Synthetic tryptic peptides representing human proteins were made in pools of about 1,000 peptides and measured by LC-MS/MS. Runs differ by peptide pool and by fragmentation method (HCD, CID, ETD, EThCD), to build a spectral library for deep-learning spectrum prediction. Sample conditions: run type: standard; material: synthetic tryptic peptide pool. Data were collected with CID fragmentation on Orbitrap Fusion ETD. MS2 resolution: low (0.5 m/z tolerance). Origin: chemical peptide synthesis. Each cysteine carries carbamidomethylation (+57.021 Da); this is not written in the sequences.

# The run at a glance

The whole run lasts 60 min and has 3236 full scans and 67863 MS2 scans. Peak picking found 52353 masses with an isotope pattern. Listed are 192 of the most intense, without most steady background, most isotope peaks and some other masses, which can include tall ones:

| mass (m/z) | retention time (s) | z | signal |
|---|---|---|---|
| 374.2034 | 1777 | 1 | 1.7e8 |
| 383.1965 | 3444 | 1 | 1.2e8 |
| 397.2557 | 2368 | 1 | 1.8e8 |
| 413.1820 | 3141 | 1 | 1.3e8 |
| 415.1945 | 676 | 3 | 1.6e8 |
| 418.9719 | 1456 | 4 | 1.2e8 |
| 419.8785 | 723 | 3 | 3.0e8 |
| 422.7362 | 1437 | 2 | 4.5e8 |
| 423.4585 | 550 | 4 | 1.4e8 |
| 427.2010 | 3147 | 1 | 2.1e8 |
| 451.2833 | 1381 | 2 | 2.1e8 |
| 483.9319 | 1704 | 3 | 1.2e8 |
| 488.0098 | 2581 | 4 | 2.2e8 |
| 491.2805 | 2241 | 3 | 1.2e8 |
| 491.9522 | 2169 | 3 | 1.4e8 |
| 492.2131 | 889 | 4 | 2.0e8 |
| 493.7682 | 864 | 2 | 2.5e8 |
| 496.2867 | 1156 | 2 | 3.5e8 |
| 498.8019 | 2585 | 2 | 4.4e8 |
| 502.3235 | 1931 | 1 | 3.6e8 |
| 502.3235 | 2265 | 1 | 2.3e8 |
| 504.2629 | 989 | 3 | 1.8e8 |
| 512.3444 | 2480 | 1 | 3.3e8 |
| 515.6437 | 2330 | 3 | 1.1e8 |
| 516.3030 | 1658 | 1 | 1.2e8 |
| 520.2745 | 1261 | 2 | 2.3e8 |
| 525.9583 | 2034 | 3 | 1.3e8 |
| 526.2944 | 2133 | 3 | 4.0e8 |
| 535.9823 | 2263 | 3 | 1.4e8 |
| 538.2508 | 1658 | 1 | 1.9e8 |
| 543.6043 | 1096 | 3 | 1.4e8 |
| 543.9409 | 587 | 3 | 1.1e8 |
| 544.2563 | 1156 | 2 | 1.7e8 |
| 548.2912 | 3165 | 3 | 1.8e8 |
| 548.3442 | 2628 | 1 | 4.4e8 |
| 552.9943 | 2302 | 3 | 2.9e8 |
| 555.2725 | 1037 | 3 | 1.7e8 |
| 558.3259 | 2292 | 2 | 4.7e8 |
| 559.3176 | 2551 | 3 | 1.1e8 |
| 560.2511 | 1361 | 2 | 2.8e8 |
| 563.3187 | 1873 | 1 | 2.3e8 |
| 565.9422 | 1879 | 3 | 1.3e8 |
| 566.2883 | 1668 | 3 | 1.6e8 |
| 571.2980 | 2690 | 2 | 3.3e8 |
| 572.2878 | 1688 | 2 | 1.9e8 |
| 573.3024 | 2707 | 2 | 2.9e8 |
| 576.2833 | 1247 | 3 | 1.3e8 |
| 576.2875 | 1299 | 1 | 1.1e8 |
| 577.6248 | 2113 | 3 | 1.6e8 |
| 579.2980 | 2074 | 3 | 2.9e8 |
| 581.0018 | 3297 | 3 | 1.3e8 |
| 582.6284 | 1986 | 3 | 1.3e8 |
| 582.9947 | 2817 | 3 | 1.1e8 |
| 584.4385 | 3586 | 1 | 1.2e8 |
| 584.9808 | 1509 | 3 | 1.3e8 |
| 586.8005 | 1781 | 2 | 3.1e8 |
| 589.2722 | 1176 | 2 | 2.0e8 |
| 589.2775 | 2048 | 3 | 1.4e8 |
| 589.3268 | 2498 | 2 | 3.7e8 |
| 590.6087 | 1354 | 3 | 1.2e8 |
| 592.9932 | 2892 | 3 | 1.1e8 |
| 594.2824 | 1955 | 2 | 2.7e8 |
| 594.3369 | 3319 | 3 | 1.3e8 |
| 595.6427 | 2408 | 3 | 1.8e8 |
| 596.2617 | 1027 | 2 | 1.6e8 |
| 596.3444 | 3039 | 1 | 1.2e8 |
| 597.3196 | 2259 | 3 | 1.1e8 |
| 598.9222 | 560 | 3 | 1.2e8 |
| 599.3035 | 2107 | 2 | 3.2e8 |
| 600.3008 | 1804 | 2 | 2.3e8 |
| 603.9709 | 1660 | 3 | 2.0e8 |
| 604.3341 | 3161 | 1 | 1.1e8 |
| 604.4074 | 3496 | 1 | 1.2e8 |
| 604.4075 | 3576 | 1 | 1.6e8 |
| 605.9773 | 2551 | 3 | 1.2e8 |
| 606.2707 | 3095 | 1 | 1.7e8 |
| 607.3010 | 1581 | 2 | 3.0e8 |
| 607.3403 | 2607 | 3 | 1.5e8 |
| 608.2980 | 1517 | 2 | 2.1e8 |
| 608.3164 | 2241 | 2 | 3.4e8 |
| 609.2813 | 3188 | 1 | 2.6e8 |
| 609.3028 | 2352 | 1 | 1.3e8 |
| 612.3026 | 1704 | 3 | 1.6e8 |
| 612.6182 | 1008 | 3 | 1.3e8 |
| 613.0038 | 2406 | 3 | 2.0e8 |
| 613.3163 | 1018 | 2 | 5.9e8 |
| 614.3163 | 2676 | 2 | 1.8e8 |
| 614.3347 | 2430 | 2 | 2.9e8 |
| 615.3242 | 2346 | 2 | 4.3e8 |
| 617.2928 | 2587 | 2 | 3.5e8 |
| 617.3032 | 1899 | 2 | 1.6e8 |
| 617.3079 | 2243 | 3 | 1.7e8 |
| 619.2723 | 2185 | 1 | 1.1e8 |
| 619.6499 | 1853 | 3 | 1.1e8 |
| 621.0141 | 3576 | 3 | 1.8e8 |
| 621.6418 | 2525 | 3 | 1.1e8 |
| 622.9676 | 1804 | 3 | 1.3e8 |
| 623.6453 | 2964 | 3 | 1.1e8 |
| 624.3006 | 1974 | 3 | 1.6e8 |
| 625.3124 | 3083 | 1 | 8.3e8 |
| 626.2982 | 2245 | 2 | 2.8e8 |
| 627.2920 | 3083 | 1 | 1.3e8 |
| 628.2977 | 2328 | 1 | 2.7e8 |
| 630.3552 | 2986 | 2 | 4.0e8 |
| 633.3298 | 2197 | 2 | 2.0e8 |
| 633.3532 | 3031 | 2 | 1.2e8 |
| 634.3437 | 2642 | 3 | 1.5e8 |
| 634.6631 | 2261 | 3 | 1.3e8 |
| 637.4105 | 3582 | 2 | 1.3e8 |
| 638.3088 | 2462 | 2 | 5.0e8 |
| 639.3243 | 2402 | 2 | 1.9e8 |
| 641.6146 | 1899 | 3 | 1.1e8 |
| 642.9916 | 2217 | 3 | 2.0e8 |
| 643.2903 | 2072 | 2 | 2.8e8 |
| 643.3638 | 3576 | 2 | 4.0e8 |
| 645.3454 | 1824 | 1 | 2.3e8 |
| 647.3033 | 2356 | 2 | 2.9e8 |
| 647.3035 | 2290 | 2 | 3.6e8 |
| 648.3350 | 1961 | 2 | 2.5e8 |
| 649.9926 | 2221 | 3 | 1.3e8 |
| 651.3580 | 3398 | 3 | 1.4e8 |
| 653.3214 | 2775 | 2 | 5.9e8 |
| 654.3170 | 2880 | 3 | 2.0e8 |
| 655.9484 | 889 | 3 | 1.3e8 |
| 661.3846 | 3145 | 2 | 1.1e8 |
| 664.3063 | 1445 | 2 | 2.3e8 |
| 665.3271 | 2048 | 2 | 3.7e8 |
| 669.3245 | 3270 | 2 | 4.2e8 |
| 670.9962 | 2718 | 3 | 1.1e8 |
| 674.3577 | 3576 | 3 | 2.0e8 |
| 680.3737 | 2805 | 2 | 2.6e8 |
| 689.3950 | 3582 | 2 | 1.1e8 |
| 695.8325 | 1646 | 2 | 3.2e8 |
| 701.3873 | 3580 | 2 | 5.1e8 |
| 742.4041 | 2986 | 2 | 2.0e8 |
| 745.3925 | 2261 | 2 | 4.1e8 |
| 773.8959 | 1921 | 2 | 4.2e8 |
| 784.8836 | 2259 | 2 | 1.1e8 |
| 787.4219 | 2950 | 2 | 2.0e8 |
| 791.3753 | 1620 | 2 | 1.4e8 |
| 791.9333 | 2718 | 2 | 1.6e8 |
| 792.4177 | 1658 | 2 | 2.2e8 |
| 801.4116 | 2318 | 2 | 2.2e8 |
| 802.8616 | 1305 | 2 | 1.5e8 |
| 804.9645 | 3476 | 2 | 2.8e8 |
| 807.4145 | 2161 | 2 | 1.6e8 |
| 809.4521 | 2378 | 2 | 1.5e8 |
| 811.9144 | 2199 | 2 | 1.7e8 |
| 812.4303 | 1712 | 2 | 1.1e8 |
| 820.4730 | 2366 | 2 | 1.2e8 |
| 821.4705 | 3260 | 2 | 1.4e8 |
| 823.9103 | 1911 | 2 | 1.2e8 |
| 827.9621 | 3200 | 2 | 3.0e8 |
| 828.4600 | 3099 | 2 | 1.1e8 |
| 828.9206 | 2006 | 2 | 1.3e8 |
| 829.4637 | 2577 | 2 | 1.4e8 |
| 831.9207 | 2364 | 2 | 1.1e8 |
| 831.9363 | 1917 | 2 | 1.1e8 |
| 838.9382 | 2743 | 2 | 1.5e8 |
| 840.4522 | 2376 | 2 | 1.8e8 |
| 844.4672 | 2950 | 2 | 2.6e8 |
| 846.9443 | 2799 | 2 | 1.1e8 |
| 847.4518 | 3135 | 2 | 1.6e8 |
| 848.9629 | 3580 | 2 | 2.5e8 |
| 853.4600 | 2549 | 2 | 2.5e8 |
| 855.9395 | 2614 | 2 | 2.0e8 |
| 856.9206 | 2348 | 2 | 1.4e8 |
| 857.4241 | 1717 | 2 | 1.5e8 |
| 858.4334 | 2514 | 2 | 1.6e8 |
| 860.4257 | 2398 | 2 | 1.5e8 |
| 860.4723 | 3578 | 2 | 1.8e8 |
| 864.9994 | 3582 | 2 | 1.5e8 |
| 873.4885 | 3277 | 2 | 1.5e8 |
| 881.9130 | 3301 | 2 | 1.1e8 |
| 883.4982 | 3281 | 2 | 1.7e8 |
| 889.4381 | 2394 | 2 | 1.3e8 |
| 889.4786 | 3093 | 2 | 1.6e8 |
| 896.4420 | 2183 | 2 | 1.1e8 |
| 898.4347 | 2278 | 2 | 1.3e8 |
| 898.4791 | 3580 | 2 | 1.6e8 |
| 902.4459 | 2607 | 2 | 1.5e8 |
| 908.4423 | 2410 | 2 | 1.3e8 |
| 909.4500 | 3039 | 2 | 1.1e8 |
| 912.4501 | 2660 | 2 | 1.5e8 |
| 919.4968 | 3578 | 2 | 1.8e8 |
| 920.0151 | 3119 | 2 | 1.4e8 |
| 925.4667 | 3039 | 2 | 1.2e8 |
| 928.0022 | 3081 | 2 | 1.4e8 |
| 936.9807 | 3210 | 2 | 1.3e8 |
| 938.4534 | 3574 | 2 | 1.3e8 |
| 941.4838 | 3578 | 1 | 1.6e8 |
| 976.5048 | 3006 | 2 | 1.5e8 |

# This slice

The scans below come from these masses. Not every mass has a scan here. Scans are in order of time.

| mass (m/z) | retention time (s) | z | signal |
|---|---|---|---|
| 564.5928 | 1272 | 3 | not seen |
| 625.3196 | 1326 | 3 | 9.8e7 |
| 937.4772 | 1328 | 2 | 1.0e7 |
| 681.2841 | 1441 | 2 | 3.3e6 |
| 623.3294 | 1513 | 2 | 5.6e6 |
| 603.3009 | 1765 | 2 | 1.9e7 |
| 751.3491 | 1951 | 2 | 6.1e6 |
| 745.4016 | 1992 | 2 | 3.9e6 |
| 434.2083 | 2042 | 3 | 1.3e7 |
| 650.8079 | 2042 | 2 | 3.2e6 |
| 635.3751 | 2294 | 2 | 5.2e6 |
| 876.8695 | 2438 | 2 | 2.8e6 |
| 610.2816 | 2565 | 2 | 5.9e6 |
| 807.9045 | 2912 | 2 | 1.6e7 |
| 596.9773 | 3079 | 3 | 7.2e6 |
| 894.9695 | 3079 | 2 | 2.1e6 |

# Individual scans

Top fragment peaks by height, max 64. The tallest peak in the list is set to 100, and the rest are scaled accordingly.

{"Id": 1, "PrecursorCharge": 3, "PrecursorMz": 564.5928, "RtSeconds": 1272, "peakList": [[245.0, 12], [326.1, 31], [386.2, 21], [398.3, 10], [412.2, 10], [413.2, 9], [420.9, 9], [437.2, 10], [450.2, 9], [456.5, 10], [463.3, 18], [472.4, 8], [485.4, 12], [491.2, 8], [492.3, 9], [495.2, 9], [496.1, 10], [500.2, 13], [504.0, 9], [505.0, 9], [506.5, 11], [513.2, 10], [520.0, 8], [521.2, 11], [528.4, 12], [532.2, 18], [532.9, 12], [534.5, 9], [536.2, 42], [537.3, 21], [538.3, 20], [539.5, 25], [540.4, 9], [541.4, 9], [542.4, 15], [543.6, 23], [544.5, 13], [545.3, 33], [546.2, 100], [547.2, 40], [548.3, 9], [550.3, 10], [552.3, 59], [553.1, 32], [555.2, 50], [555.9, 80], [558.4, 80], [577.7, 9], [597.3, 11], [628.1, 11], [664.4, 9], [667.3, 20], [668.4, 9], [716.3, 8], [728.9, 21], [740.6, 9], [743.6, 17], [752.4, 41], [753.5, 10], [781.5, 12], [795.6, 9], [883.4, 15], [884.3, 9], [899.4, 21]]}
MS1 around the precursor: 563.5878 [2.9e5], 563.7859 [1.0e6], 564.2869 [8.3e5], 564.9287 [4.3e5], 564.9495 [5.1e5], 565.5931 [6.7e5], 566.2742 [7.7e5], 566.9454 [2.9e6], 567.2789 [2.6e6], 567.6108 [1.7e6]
Peak identities: 437.2 -> y3; 667.3 -> y5; 752.4 -> y12^2+; 420.9 -> b7^2+; 513.2 -> b9^2+; 577.7 -> b10^2+; 668.4 -> y5 iso1
Proposed peptide: TSSTHYYGQETYVR (prob. 90%)

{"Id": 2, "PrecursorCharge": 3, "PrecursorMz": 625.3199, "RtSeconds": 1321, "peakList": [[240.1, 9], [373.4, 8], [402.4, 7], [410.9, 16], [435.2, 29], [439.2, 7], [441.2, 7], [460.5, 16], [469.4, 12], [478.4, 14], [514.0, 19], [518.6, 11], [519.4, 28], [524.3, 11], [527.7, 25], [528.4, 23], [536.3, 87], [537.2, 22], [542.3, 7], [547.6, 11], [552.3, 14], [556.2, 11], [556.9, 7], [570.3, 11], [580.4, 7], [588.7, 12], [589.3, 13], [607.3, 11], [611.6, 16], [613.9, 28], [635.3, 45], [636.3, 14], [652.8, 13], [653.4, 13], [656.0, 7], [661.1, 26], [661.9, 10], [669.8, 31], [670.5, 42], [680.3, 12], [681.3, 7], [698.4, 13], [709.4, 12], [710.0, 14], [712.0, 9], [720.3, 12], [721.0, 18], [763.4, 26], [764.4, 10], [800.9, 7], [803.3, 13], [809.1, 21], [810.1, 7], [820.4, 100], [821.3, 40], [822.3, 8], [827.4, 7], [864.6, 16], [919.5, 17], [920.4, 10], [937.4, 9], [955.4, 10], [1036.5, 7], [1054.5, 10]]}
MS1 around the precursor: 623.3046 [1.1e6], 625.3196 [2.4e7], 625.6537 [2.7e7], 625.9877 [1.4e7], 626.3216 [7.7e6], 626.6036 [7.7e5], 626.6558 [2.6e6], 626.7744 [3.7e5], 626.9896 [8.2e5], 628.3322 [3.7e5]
Peak identities: 435.2 -> y3; 536.3 -> y4; 635.3 -> y5; 763.4 -> y6; 820.4 -> y7; 410.9 -> y7^2+; 919.5 -> y8; 460.5 -> y8^2+; 524.3 -> y9^2+; 652.8 -> y11^2+; 709.4 -> y12^2+; 809.1 -> y14^2+; 570.3 -> b5; 698.4 -> b6; 827.4 -> b7; 955.4 -> b8; 478.4 -> b8^2+; 1054.5 -> b9; 527.7 -> b9^2+; 556.2 -> b10^2+; 669.8 -> b12^2+; 720.3 -> b13^2+; 803.3 -> y7-NH3; 240.1 -> b2-H2O; 439.2 -> b4-H2O; 552.3 -> b5-H2O; 680.3 -> b6-H2O; 937.4 -> b8-H2O; 1036.5 -> b9-H2O; 542.3 -> a5; 537.2 -> y4 iso1; 636.3 -> y5 iso1; 764.4 -> y6 iso1; 821.3 -> y7 iso1; 920.4 -> y8 iso1
Proposed peptide: EKAQLQEQVGQVTCQK (prob. 99%)

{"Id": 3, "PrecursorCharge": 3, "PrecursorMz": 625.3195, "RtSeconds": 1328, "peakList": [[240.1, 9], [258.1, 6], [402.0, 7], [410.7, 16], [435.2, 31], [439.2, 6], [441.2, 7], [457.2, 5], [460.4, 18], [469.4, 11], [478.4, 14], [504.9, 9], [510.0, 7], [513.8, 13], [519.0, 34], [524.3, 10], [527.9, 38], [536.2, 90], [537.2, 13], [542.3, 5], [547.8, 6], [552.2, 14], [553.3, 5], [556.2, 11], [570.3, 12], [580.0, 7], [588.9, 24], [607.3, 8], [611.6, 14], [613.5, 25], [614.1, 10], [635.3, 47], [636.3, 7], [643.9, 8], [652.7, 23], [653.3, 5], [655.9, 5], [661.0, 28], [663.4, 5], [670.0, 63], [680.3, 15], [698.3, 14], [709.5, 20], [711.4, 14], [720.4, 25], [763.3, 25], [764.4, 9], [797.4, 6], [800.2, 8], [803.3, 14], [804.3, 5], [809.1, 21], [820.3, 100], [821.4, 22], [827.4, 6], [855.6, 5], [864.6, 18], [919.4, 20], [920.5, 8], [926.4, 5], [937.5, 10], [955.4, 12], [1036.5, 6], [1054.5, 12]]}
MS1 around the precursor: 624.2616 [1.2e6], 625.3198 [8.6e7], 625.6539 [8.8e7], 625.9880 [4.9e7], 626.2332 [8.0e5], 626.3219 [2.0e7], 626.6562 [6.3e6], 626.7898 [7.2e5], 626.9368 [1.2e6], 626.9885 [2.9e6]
Same precursor as scan 2 and at about the same time. The peaks in common include scan 2's y7, y7^2+, y8, y8^2+, y9^2+, y11^2+, y12^2+ and y14^2+.
Peak identities: 435.2 -> y3; 536.2 -> y4; 635.3 -> y5; 763.3 -> y6; 820.3 -> y7; 410.7 -> y7^2+; 919.4 -> y8; 460.4 -> y8^2+; 524.3 -> y9^2+; 588.9 -> y10^2+; 652.7 -> y11^2+; 709.5 -> y12^2+; 809.1 -> y14^2+; 457.2 -> b4; 570.3 -> b5; 698.3 -> b6; 827.4 -> b7; 955.4 -> b8; 478.4 -> b8^2+; 1054.5 -> b9; 527.9 -> b9^2+; 556.2 -> b10^2+; 670.0 -> b12^2+; 720.4 -> b13^2+; 864.6 -> b15^2+; 803.3 -> y7-NH3; 643.9 -> y11-H2O^2+; 240.1 -> b2-H2O; 439.2 -> b4-H2O; 552.2 -> b5-H2O; 680.3 -> b6-H2O; 937.5 -> b8-H2O; 469.4 -> b8-H2O^2+; 1036.5 -> b9-H2O; 519.0 -> b9-H2O^2+; 661.0 -> b12-H2O^2+; 711.4 -> b13-H2O^2+; 542.3 -> a5; 537.2 -> y4 iso1; 636.3 -> y5 iso1; 764.4 -> y6 iso1; 804.3 -> y7-NH3 iso1; 821.4 -> y7 iso1; 920.5 -> y8 iso1
Proposed peptide: EKAQLQEQVGQVTCQK (prob. 99%)

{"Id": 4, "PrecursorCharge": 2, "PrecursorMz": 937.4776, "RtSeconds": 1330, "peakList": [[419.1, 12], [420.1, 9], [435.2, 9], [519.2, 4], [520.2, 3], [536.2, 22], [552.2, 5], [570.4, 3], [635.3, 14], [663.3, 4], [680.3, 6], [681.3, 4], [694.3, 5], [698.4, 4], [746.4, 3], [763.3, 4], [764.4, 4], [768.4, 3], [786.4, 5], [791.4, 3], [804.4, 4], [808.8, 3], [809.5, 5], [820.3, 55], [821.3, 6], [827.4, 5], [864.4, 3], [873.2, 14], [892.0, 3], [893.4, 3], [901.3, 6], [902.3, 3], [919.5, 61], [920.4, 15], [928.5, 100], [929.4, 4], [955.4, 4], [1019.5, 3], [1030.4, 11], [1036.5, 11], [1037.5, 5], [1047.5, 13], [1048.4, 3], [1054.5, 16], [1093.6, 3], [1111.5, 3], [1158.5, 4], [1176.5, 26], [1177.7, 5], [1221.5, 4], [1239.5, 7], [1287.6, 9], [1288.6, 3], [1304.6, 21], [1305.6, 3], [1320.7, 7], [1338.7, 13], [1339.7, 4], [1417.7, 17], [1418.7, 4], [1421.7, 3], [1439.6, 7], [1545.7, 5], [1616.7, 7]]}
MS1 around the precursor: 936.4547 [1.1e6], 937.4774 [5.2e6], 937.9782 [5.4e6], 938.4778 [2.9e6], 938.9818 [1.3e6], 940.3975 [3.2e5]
The same neutral mass as scan 2, at another charge and at about the same time. Recurring here: that scan's b8, b9, y3, y4, y5, y6, y7 and y8.
Peak identities: 435.2 -> y3; 536.2 -> y4; 635.3 -> y5; 763.3 -> y6; 820.3 -> y7; 919.5 -> y8; 1047.5 -> y9; 1176.5 -> y10; 1304.6 -> y11; 1417.7 -> y12; 1545.7 -> y13; 1616.7 -> y14; 873.2 -> y15^2+; 570.4 -> b5; 698.4 -> b6; 827.4 -> b7; 955.4 -> b8; 1054.5 -> b9; 1111.5 -> b10; 1239.5 -> b11; 1338.7 -> b12; 1439.6 -> b13; 746.4 -> y6-NH3; 901.3 -> y8-H2O; 1030.4 -> y9-NH3; 1158.5 -> y10-H2O; 1287.6 -> y11-NH3; 552.2 -> b5-H2O; 680.3 -> b6-H2O; 809.5 -> b7-H2O; 1036.5 -> b9-H2O; 1093.6 -> b10-H2O; 1221.5 -> b11-H2O; 1320.7 -> b12-H2O; 1421.7 -> b13-H2O; 928.5 -> p-H2O^2+; 821.3 -> y7 iso1; 920.4 -> y8 iso1; 1048.4 -> y9 iso1; 1177.7 -> y10 iso1; 1288.6 -> y11-NH3 iso1; 1305.6 -> y11 iso1; 1339.7 -> b12 iso1; 1418.7 -> y12 iso1
Proposed peptide: EKAQLQEQVGQVTCQK (prob. 99%)

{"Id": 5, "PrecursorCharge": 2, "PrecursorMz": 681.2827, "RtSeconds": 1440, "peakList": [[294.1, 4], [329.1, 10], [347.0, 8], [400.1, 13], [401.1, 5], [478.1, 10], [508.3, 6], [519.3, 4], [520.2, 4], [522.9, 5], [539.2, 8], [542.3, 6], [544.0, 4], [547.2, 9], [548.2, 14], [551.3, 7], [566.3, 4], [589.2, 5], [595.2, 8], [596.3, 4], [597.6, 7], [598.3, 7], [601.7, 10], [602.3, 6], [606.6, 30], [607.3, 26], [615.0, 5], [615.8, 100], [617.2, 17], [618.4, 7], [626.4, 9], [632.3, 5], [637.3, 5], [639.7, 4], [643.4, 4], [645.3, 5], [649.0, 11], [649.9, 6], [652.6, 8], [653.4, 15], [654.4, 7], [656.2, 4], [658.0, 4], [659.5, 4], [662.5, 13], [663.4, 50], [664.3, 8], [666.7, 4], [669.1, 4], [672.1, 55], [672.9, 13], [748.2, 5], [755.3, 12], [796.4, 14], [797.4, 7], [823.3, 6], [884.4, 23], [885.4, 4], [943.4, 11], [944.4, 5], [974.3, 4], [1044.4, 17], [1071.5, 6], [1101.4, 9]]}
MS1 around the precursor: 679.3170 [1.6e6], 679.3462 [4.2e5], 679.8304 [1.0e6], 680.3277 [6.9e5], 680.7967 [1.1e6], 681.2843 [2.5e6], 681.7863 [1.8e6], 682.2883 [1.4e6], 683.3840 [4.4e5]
Peak identities: 478.1 -> y4; 607.3 -> y5; 823.3 -> y7; 539.2 -> b5; 755.3 -> b7; 884.4 -> b8; 1044.4 -> b9; 1101.4 -> b10; 615.8 -> b11^2+; 589.2 -> y5-H2O; 598.3 -> a6; 672.1 -> p-H2O^2+; 885.4 -> b8 iso1
Proposed peptide: SNSHLSEECGEL (prob. 99%)

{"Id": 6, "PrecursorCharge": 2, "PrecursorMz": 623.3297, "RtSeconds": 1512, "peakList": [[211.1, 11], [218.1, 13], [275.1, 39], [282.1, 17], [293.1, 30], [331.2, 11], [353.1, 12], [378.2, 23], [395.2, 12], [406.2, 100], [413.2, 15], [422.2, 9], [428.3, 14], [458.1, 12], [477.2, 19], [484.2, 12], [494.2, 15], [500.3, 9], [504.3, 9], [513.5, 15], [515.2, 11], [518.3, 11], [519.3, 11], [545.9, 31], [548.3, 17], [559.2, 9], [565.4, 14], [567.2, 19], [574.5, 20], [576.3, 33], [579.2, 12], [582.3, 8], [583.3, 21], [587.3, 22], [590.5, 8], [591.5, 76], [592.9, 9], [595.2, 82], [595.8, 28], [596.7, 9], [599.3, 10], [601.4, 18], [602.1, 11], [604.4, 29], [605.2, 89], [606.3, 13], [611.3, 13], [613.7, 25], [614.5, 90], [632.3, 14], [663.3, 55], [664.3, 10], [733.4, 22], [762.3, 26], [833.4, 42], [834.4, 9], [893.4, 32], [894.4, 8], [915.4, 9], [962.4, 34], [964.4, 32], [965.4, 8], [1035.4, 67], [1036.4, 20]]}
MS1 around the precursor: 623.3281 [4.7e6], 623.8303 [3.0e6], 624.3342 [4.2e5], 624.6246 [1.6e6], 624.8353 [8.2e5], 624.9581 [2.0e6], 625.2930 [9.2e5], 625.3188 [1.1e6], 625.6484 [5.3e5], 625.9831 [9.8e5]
Peak identities: 583.3 -> y5; 833.4 -> y7; 1035.4 -> y9; 518.3 -> y9^2+; 211.1 -> b2; 500.3 -> b5; 663.3 -> b6; 395.2 -> b4-H2O or y3-H2O; 413.2 -> y3 or b4; 614.5 -> p-H2O^2+; 664.3 -> b6 iso1; 834.4 -> y7 iso1; 1036.4 -> y9 iso1
Proposed peptide: PLTTSYLGTHR (prob. 90%)

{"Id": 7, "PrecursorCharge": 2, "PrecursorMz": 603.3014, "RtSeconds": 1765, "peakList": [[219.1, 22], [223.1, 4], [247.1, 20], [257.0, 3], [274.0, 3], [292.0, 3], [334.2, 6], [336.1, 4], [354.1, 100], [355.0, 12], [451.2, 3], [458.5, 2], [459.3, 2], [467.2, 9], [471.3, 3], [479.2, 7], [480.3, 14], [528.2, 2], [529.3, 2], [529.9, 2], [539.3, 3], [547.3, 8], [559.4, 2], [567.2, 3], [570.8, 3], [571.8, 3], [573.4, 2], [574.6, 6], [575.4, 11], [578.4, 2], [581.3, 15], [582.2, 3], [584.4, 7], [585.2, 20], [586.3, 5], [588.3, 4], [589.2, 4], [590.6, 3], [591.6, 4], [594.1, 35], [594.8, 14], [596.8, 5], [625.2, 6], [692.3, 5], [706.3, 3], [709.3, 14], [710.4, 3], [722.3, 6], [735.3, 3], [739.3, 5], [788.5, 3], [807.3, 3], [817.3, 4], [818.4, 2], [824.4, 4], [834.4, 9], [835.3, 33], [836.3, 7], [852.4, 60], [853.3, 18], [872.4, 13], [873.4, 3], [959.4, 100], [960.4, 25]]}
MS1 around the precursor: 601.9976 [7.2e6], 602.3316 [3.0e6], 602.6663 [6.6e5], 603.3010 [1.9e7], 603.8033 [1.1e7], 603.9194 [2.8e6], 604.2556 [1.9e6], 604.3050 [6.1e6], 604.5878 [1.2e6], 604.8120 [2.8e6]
Peak identities: 257.0 -> y2; 354.1 -> y3; 467.2 -> y4; 581.3 -> y5; 709.3 -> y6; 872.4 -> y7; 959.4 -> y8; 480.3 -> y8^2+; 247.1 -> b2; 334.2 -> b3; 625.2 -> b5; 739.3 -> b6; 852.4 -> b7; 336.1 -> y3-H2O; 692.3 -> y6-NH3; 479.2 -> b4-H2O; 722.3 -> b6-NH3; 834.4 -> b7-H2O; 835.3 -> b7-NH3; 219.1 -> a2; 824.4 -> a7; 594.1 -> p-H2O^2+; 355.0 -> y3 iso1; 582.2 -> y5 iso1; 710.4 -> y6 iso1; 836.3 -> b7-NH3 iso1; 853.3 -> b7 iso1; 873.4 -> y7 iso1; 960.4 -> y8 iso1
Proposed peptide: FVSYQNIPTH (prob. 99%)

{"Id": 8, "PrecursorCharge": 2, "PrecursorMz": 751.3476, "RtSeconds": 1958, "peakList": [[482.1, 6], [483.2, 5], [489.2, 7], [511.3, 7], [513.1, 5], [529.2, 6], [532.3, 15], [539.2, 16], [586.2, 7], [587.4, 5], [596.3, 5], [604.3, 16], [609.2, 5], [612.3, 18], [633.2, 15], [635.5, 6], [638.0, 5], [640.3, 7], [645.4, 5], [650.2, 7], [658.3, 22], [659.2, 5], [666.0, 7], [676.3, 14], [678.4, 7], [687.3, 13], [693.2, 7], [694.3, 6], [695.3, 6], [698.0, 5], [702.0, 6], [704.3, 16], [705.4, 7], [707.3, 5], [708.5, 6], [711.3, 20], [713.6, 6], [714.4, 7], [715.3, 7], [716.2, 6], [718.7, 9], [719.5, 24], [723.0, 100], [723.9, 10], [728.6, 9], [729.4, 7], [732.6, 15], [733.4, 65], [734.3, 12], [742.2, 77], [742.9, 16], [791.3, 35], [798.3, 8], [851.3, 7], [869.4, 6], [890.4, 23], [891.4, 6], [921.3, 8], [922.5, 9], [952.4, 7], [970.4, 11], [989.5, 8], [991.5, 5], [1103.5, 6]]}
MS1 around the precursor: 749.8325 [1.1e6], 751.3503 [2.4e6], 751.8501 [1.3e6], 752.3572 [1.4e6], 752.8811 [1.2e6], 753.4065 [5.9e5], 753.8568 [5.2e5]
Peak identities: 532.3 -> y4; 633.2 -> y5; 704.3 -> y6; 791.3 -> y7; 890.4 -> y8; 989.5 -> y9; 513.1 -> b4; 612.3 -> b5; 711.3 -> b6; 798.3 -> b7; 869.4 -> b8; 970.4 -> b9; 687.3 -> y6-NH3; 693.2 -> b6-H2O; 851.3 -> b8-H2O; 952.4 -> b9-H2O; 742.2 -> p-H2O^2+; 705.4 -> y6 iso1; 891.4 -> y8 iso1
Proposed peptide: DSYFVVSATNENR (prob. 99%)

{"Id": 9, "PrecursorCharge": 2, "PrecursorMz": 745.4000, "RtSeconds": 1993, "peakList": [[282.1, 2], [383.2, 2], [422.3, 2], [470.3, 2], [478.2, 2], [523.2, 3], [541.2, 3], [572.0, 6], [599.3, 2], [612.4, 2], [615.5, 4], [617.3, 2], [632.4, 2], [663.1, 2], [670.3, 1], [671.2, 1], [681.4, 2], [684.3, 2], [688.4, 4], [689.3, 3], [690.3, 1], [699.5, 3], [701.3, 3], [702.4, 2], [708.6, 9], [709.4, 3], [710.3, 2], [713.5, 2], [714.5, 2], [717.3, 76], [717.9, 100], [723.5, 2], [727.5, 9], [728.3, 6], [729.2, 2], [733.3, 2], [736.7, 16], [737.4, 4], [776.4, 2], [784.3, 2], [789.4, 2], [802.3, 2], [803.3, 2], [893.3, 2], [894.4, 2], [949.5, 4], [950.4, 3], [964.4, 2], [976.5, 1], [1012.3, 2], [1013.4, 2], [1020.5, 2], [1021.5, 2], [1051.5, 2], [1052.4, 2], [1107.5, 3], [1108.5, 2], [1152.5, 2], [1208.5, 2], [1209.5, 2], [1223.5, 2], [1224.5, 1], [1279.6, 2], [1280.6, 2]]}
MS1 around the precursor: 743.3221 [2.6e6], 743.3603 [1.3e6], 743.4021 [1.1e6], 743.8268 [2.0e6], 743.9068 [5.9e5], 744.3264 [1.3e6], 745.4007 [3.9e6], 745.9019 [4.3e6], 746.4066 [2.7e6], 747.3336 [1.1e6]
Peak identities: -
Proposed peptide: no reliable match

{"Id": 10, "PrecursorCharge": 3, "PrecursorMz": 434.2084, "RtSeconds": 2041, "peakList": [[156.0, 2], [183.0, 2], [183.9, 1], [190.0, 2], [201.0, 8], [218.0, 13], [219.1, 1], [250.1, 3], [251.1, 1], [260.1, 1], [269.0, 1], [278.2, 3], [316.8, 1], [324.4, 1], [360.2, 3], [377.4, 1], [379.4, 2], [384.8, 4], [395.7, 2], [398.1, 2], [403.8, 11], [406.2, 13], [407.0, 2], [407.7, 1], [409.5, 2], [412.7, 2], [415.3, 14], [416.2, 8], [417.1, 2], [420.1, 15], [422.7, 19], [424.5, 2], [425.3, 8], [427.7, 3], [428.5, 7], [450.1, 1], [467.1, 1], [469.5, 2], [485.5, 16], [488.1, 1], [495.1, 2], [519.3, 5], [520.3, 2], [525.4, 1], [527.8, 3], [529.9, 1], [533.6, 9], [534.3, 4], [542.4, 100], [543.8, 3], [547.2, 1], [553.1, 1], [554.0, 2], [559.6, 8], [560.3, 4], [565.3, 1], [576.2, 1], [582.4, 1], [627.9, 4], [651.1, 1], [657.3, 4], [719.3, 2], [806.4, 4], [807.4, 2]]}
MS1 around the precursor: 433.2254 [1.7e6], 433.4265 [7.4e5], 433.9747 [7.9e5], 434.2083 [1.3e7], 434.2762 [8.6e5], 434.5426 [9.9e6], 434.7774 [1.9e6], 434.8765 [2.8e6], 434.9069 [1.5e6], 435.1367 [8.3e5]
Peak identities: 406.2 -> y3; 519.3 -> y4; 719.3 -> y6; 360.2 -> y6^2+; 806.4 -> y7; 403.8 -> y7^2+; 485.5 -> y8^2+; 542.4 -> y9^2+; 415.3 -> y10^3+; 218.0 -> b2; 495.1 -> b4; 190.0 -> a2; 533.6 -> y9-H2O^2+ or y9-NH3^2+; 407.0 -> y3 iso1; 520.3 -> y4 iso1; 807.4 -> y7 iso1
Proposed peptide: GCNYSSLLHIH (prob. 99%)

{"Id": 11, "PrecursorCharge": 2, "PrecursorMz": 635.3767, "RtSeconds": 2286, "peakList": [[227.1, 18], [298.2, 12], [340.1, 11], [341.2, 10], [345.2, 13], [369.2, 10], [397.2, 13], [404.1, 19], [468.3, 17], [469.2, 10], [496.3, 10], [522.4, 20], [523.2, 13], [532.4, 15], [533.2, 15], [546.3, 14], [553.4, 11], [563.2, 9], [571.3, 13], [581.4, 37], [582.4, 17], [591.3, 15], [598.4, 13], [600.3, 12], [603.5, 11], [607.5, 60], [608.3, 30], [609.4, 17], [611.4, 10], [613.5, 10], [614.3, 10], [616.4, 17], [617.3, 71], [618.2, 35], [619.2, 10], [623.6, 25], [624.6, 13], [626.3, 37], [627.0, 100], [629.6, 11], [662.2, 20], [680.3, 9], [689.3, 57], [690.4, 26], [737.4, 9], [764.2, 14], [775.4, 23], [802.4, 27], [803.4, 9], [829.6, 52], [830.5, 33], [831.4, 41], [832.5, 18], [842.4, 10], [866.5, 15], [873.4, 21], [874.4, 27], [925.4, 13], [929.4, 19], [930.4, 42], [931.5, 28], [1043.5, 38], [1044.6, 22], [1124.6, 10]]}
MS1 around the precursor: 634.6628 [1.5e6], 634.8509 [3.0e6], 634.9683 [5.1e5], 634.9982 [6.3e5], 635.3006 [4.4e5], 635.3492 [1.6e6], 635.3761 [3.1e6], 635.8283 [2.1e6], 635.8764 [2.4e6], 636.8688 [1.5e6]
Peak identities: 404.1 -> y4; 533.2 -> y5; 689.3 -> y7; 345.2 -> y7^2+; 802.4 -> y8; 873.4 -> y9; 1043.5 -> y11; 522.4 -> y11^2+; 227.1 -> b2; 298.2 -> b3; 397.2 -> b4; 468.3 -> b5; 581.4 -> b6; 737.4 -> b8; 866.5 -> b9; 369.2 -> a4; 553.4 -> a6; 626.3 -> p-H2O^2+; 582.4 -> b6 iso1; 690.4 -> y7 iso1; 803.4 -> y8 iso1; 1044.6 -> y11 iso1
Proposed peptide: IIAVALGVEGEAK (prob. 99%)

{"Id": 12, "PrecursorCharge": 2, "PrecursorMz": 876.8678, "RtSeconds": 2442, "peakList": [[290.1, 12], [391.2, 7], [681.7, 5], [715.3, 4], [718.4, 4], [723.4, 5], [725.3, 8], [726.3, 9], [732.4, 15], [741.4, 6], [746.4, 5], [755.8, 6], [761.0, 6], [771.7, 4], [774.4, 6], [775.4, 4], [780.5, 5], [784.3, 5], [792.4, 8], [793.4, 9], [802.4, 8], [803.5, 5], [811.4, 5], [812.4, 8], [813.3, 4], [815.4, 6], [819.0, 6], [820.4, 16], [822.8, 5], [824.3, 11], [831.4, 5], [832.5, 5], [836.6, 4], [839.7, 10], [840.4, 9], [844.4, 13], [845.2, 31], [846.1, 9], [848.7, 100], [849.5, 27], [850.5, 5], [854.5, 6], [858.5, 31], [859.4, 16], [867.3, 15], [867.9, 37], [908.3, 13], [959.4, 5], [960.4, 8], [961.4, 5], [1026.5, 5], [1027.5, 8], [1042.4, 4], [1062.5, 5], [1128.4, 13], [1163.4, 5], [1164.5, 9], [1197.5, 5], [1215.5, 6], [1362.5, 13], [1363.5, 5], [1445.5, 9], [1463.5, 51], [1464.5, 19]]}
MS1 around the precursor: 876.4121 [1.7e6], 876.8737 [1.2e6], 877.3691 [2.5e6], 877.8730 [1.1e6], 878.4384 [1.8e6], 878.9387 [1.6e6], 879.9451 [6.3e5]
Peak identities: 290.1 -> y3; 391.2 -> y4; 811.4 -> y7; 908.3 -> y8; 845.2 -> b7; 1128.4 -> b9; 1215.5 -> b10; 1362.5 -> b11; 1463.5 -> b12; 732.4 -> b12^2+; 824.3 -> b14^2+; 1197.5 -> b10-H2O; 1445.5 -> b12-H2O; 867.9 -> p-H2O^2+; 846.1 -> b7 iso1; 1363.5 -> b11 iso1; 1464.5 -> b12 iso1
Proposed peptide: TCDHPYAPWSFTPSS (prob. 99%)

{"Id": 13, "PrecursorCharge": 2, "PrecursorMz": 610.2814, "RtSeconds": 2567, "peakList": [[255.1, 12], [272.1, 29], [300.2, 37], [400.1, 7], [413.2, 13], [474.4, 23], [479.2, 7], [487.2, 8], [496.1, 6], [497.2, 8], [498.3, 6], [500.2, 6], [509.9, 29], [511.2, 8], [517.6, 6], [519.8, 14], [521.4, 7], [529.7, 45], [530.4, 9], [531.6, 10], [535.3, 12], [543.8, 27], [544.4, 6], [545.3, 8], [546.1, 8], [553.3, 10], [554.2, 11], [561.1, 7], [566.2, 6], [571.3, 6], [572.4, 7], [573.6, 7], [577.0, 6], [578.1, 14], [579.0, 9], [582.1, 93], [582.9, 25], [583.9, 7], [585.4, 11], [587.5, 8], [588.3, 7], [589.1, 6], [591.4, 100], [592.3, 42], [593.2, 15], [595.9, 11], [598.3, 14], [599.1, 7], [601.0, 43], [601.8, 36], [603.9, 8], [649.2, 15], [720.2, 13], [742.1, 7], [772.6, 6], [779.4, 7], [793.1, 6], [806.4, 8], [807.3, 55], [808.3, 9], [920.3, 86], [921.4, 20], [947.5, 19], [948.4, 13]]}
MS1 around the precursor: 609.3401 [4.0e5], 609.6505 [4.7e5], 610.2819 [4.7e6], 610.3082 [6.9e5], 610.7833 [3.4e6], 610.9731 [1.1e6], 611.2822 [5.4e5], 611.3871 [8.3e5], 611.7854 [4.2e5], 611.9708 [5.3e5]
Peak identities: 578.1 -> y4; 649.2 -> y5; 720.2 -> y6; 807.3 -> y7; 920.3 -> y8; 300.2 -> b2; 413.2 -> b3; 500.2 -> b4; 571.3 -> b5; 779.4 -> b7; 543.8 -> b9^2+; 561.1 -> y4-NH3; 553.3 -> b5-H2O; 272.1 -> a2; 601.0 -> p-H2O^2+; 808.3 -> y7 iso1
Proposed peptide: WLLSAAHCFD (prob. 99%)

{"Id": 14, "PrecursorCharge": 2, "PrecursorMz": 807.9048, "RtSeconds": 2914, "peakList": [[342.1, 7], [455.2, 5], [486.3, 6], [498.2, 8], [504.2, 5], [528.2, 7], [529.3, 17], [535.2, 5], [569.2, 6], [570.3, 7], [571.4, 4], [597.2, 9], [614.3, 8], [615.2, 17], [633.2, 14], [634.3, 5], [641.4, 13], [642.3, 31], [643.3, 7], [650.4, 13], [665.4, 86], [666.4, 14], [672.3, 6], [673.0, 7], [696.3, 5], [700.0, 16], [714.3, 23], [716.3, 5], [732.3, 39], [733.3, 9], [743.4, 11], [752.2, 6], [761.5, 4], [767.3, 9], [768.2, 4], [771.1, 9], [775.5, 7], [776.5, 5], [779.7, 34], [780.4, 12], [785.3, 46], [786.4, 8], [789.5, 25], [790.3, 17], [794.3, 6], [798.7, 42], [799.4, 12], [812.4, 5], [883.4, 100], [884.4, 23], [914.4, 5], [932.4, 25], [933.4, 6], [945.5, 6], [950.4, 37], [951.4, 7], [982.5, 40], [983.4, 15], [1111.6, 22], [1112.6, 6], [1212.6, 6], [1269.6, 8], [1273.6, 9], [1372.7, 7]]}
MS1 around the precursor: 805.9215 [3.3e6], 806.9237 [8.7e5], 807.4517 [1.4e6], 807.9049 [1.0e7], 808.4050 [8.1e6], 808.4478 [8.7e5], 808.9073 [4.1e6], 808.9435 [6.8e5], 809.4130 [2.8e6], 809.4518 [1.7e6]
Peak identities: 342.1 -> y3; 455.2 -> y4; 665.4 -> y6; 812.4 -> y7; 883.4 -> y8; 982.5 -> y9; 1111.6 -> y10; 1212.6 -> y11; 1269.6 -> y12; 700.0 -> y13^2+; 504.2 -> b5; 633.2 -> b6; 732.3 -> b7; 950.4 -> b9; 1273.6 -> b12; 1372.7 -> b13; 486.3 -> b5-H2O; 615.2 -> b6-H2O; 714.3 -> b7-H2O; 785.3 -> b8-H2O; 932.4 -> b9-H2O; 798.7 -> p-H2O^2+; 634.3 -> b6 iso1; 666.4 -> y6 iso1; 733.3 -> b7 iso1; 786.4 -> b8-H2O iso1; 884.4 -> y8 iso1; 951.4 -> b9 iso1; 983.4 -> y9 iso1; 1112.6 -> y10 iso1
Proposed peptide: TDEGTEVAFPLLVSH (prob. 99%)

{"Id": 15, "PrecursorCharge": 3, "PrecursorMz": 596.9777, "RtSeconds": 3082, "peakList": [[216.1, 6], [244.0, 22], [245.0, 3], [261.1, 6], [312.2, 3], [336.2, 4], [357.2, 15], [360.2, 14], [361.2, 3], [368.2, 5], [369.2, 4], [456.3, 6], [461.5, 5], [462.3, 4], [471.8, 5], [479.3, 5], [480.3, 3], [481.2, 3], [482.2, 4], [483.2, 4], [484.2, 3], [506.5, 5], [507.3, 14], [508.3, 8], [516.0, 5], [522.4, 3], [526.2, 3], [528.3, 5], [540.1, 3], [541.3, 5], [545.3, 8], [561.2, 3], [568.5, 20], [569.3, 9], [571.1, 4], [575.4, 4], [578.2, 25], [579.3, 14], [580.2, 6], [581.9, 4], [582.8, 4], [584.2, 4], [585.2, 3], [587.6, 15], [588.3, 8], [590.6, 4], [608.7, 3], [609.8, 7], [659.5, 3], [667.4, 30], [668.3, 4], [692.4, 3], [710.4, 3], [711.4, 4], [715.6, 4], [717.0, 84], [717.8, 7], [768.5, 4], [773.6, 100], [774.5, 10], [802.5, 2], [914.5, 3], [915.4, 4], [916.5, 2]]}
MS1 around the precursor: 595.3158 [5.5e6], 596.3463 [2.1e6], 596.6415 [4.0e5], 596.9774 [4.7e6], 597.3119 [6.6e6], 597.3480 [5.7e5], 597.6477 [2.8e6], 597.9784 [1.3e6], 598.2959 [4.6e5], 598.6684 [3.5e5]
Peak identities: 360.2 -> y3; 545.3 -> y5; 692.4 -> y6; 609.8 -> y10^2+; 667.4 -> y11^2+; 717.0 -> y12^2+; 773.6 -> y13^2+; 578.2 -> y14^3+; 244.0 -> b2; 357.2 -> b3; 456.3 -> b4; 216.1 -> a2; 361.2 -> y3 iso1
Proposed peptide: GWIVDYIHIFGQGQR (prob. 99%)

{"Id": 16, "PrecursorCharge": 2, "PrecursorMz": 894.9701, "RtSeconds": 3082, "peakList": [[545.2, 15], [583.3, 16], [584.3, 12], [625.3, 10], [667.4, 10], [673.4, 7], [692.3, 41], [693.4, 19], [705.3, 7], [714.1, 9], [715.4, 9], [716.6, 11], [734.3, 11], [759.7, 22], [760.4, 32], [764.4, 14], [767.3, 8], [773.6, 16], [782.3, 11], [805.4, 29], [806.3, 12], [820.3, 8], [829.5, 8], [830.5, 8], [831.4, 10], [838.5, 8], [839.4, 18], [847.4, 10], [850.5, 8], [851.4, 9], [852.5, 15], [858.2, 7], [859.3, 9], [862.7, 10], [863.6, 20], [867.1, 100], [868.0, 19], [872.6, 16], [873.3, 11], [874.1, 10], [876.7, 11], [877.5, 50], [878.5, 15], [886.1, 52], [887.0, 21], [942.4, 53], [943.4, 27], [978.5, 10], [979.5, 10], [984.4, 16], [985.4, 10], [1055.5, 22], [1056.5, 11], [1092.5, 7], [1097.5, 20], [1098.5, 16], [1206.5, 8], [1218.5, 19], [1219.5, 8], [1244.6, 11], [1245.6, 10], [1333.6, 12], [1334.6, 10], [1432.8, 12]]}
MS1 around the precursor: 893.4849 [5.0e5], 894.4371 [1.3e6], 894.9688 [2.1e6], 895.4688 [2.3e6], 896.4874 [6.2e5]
Same neutral mass as scan 15, at another charge and at about the same time. Shared peaks include that scan's y5, y6 and y11^2+.
Peak identities: 545.2 -> y5; 692.3 -> y6; 805.4 -> y7; 942.4 -> y8; 1055.5 -> y9; 1218.5 -> y10; 1333.6 -> y11; 667.4 -> y11^2+; 1432.8 -> y12; 734.3 -> b6; 847.4 -> b7; 984.4 -> b8; 1097.5 -> b9; 1244.6 -> b10; 886.1 -> p-H2O^2+; 693.4 -> y6 iso1; 806.3 -> y7 iso1; 943.4 -> y8 iso1; 985.4 -> b8 iso1; 1056.5 -> y9 iso1; 1098.5 -> b9 iso1; 1219.5 -> y10 iso1; 1245.6 -> b10 iso1; 1334.6 -> y11 iso1
Proposed peptide: GWIVDYIHIFGQGQR (prob. 90%)

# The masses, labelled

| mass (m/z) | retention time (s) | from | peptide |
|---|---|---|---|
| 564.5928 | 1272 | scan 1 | TSSTHYYGQETYVR |
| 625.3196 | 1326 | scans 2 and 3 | EKAQLQEQVGQVTCQK |
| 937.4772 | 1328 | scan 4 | EKAQLQEQVGQVTCQK |
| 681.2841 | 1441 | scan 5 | SNSHLSEECGEL |
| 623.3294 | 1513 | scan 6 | PLTTSYLGTHR |
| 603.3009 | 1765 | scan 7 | FVSYQNIPTH |
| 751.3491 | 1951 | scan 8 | DSYFVVSATNENR |
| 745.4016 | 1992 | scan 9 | unknown |
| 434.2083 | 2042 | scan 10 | GCNYSSLLHIH |
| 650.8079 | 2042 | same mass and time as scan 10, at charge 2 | GCNYSSLLHIH |
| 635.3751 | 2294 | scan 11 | IIAVALGVEGEAK |
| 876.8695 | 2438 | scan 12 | TCDHPYAPWSFTPSS |
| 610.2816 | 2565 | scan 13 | WLLSAAHCFD |
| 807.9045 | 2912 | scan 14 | TDEGTEVAFPLLVSH |
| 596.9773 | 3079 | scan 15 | GWIVDYIHIFGQGQR |
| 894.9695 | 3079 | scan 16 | GWIVDYIHIFGQGQR |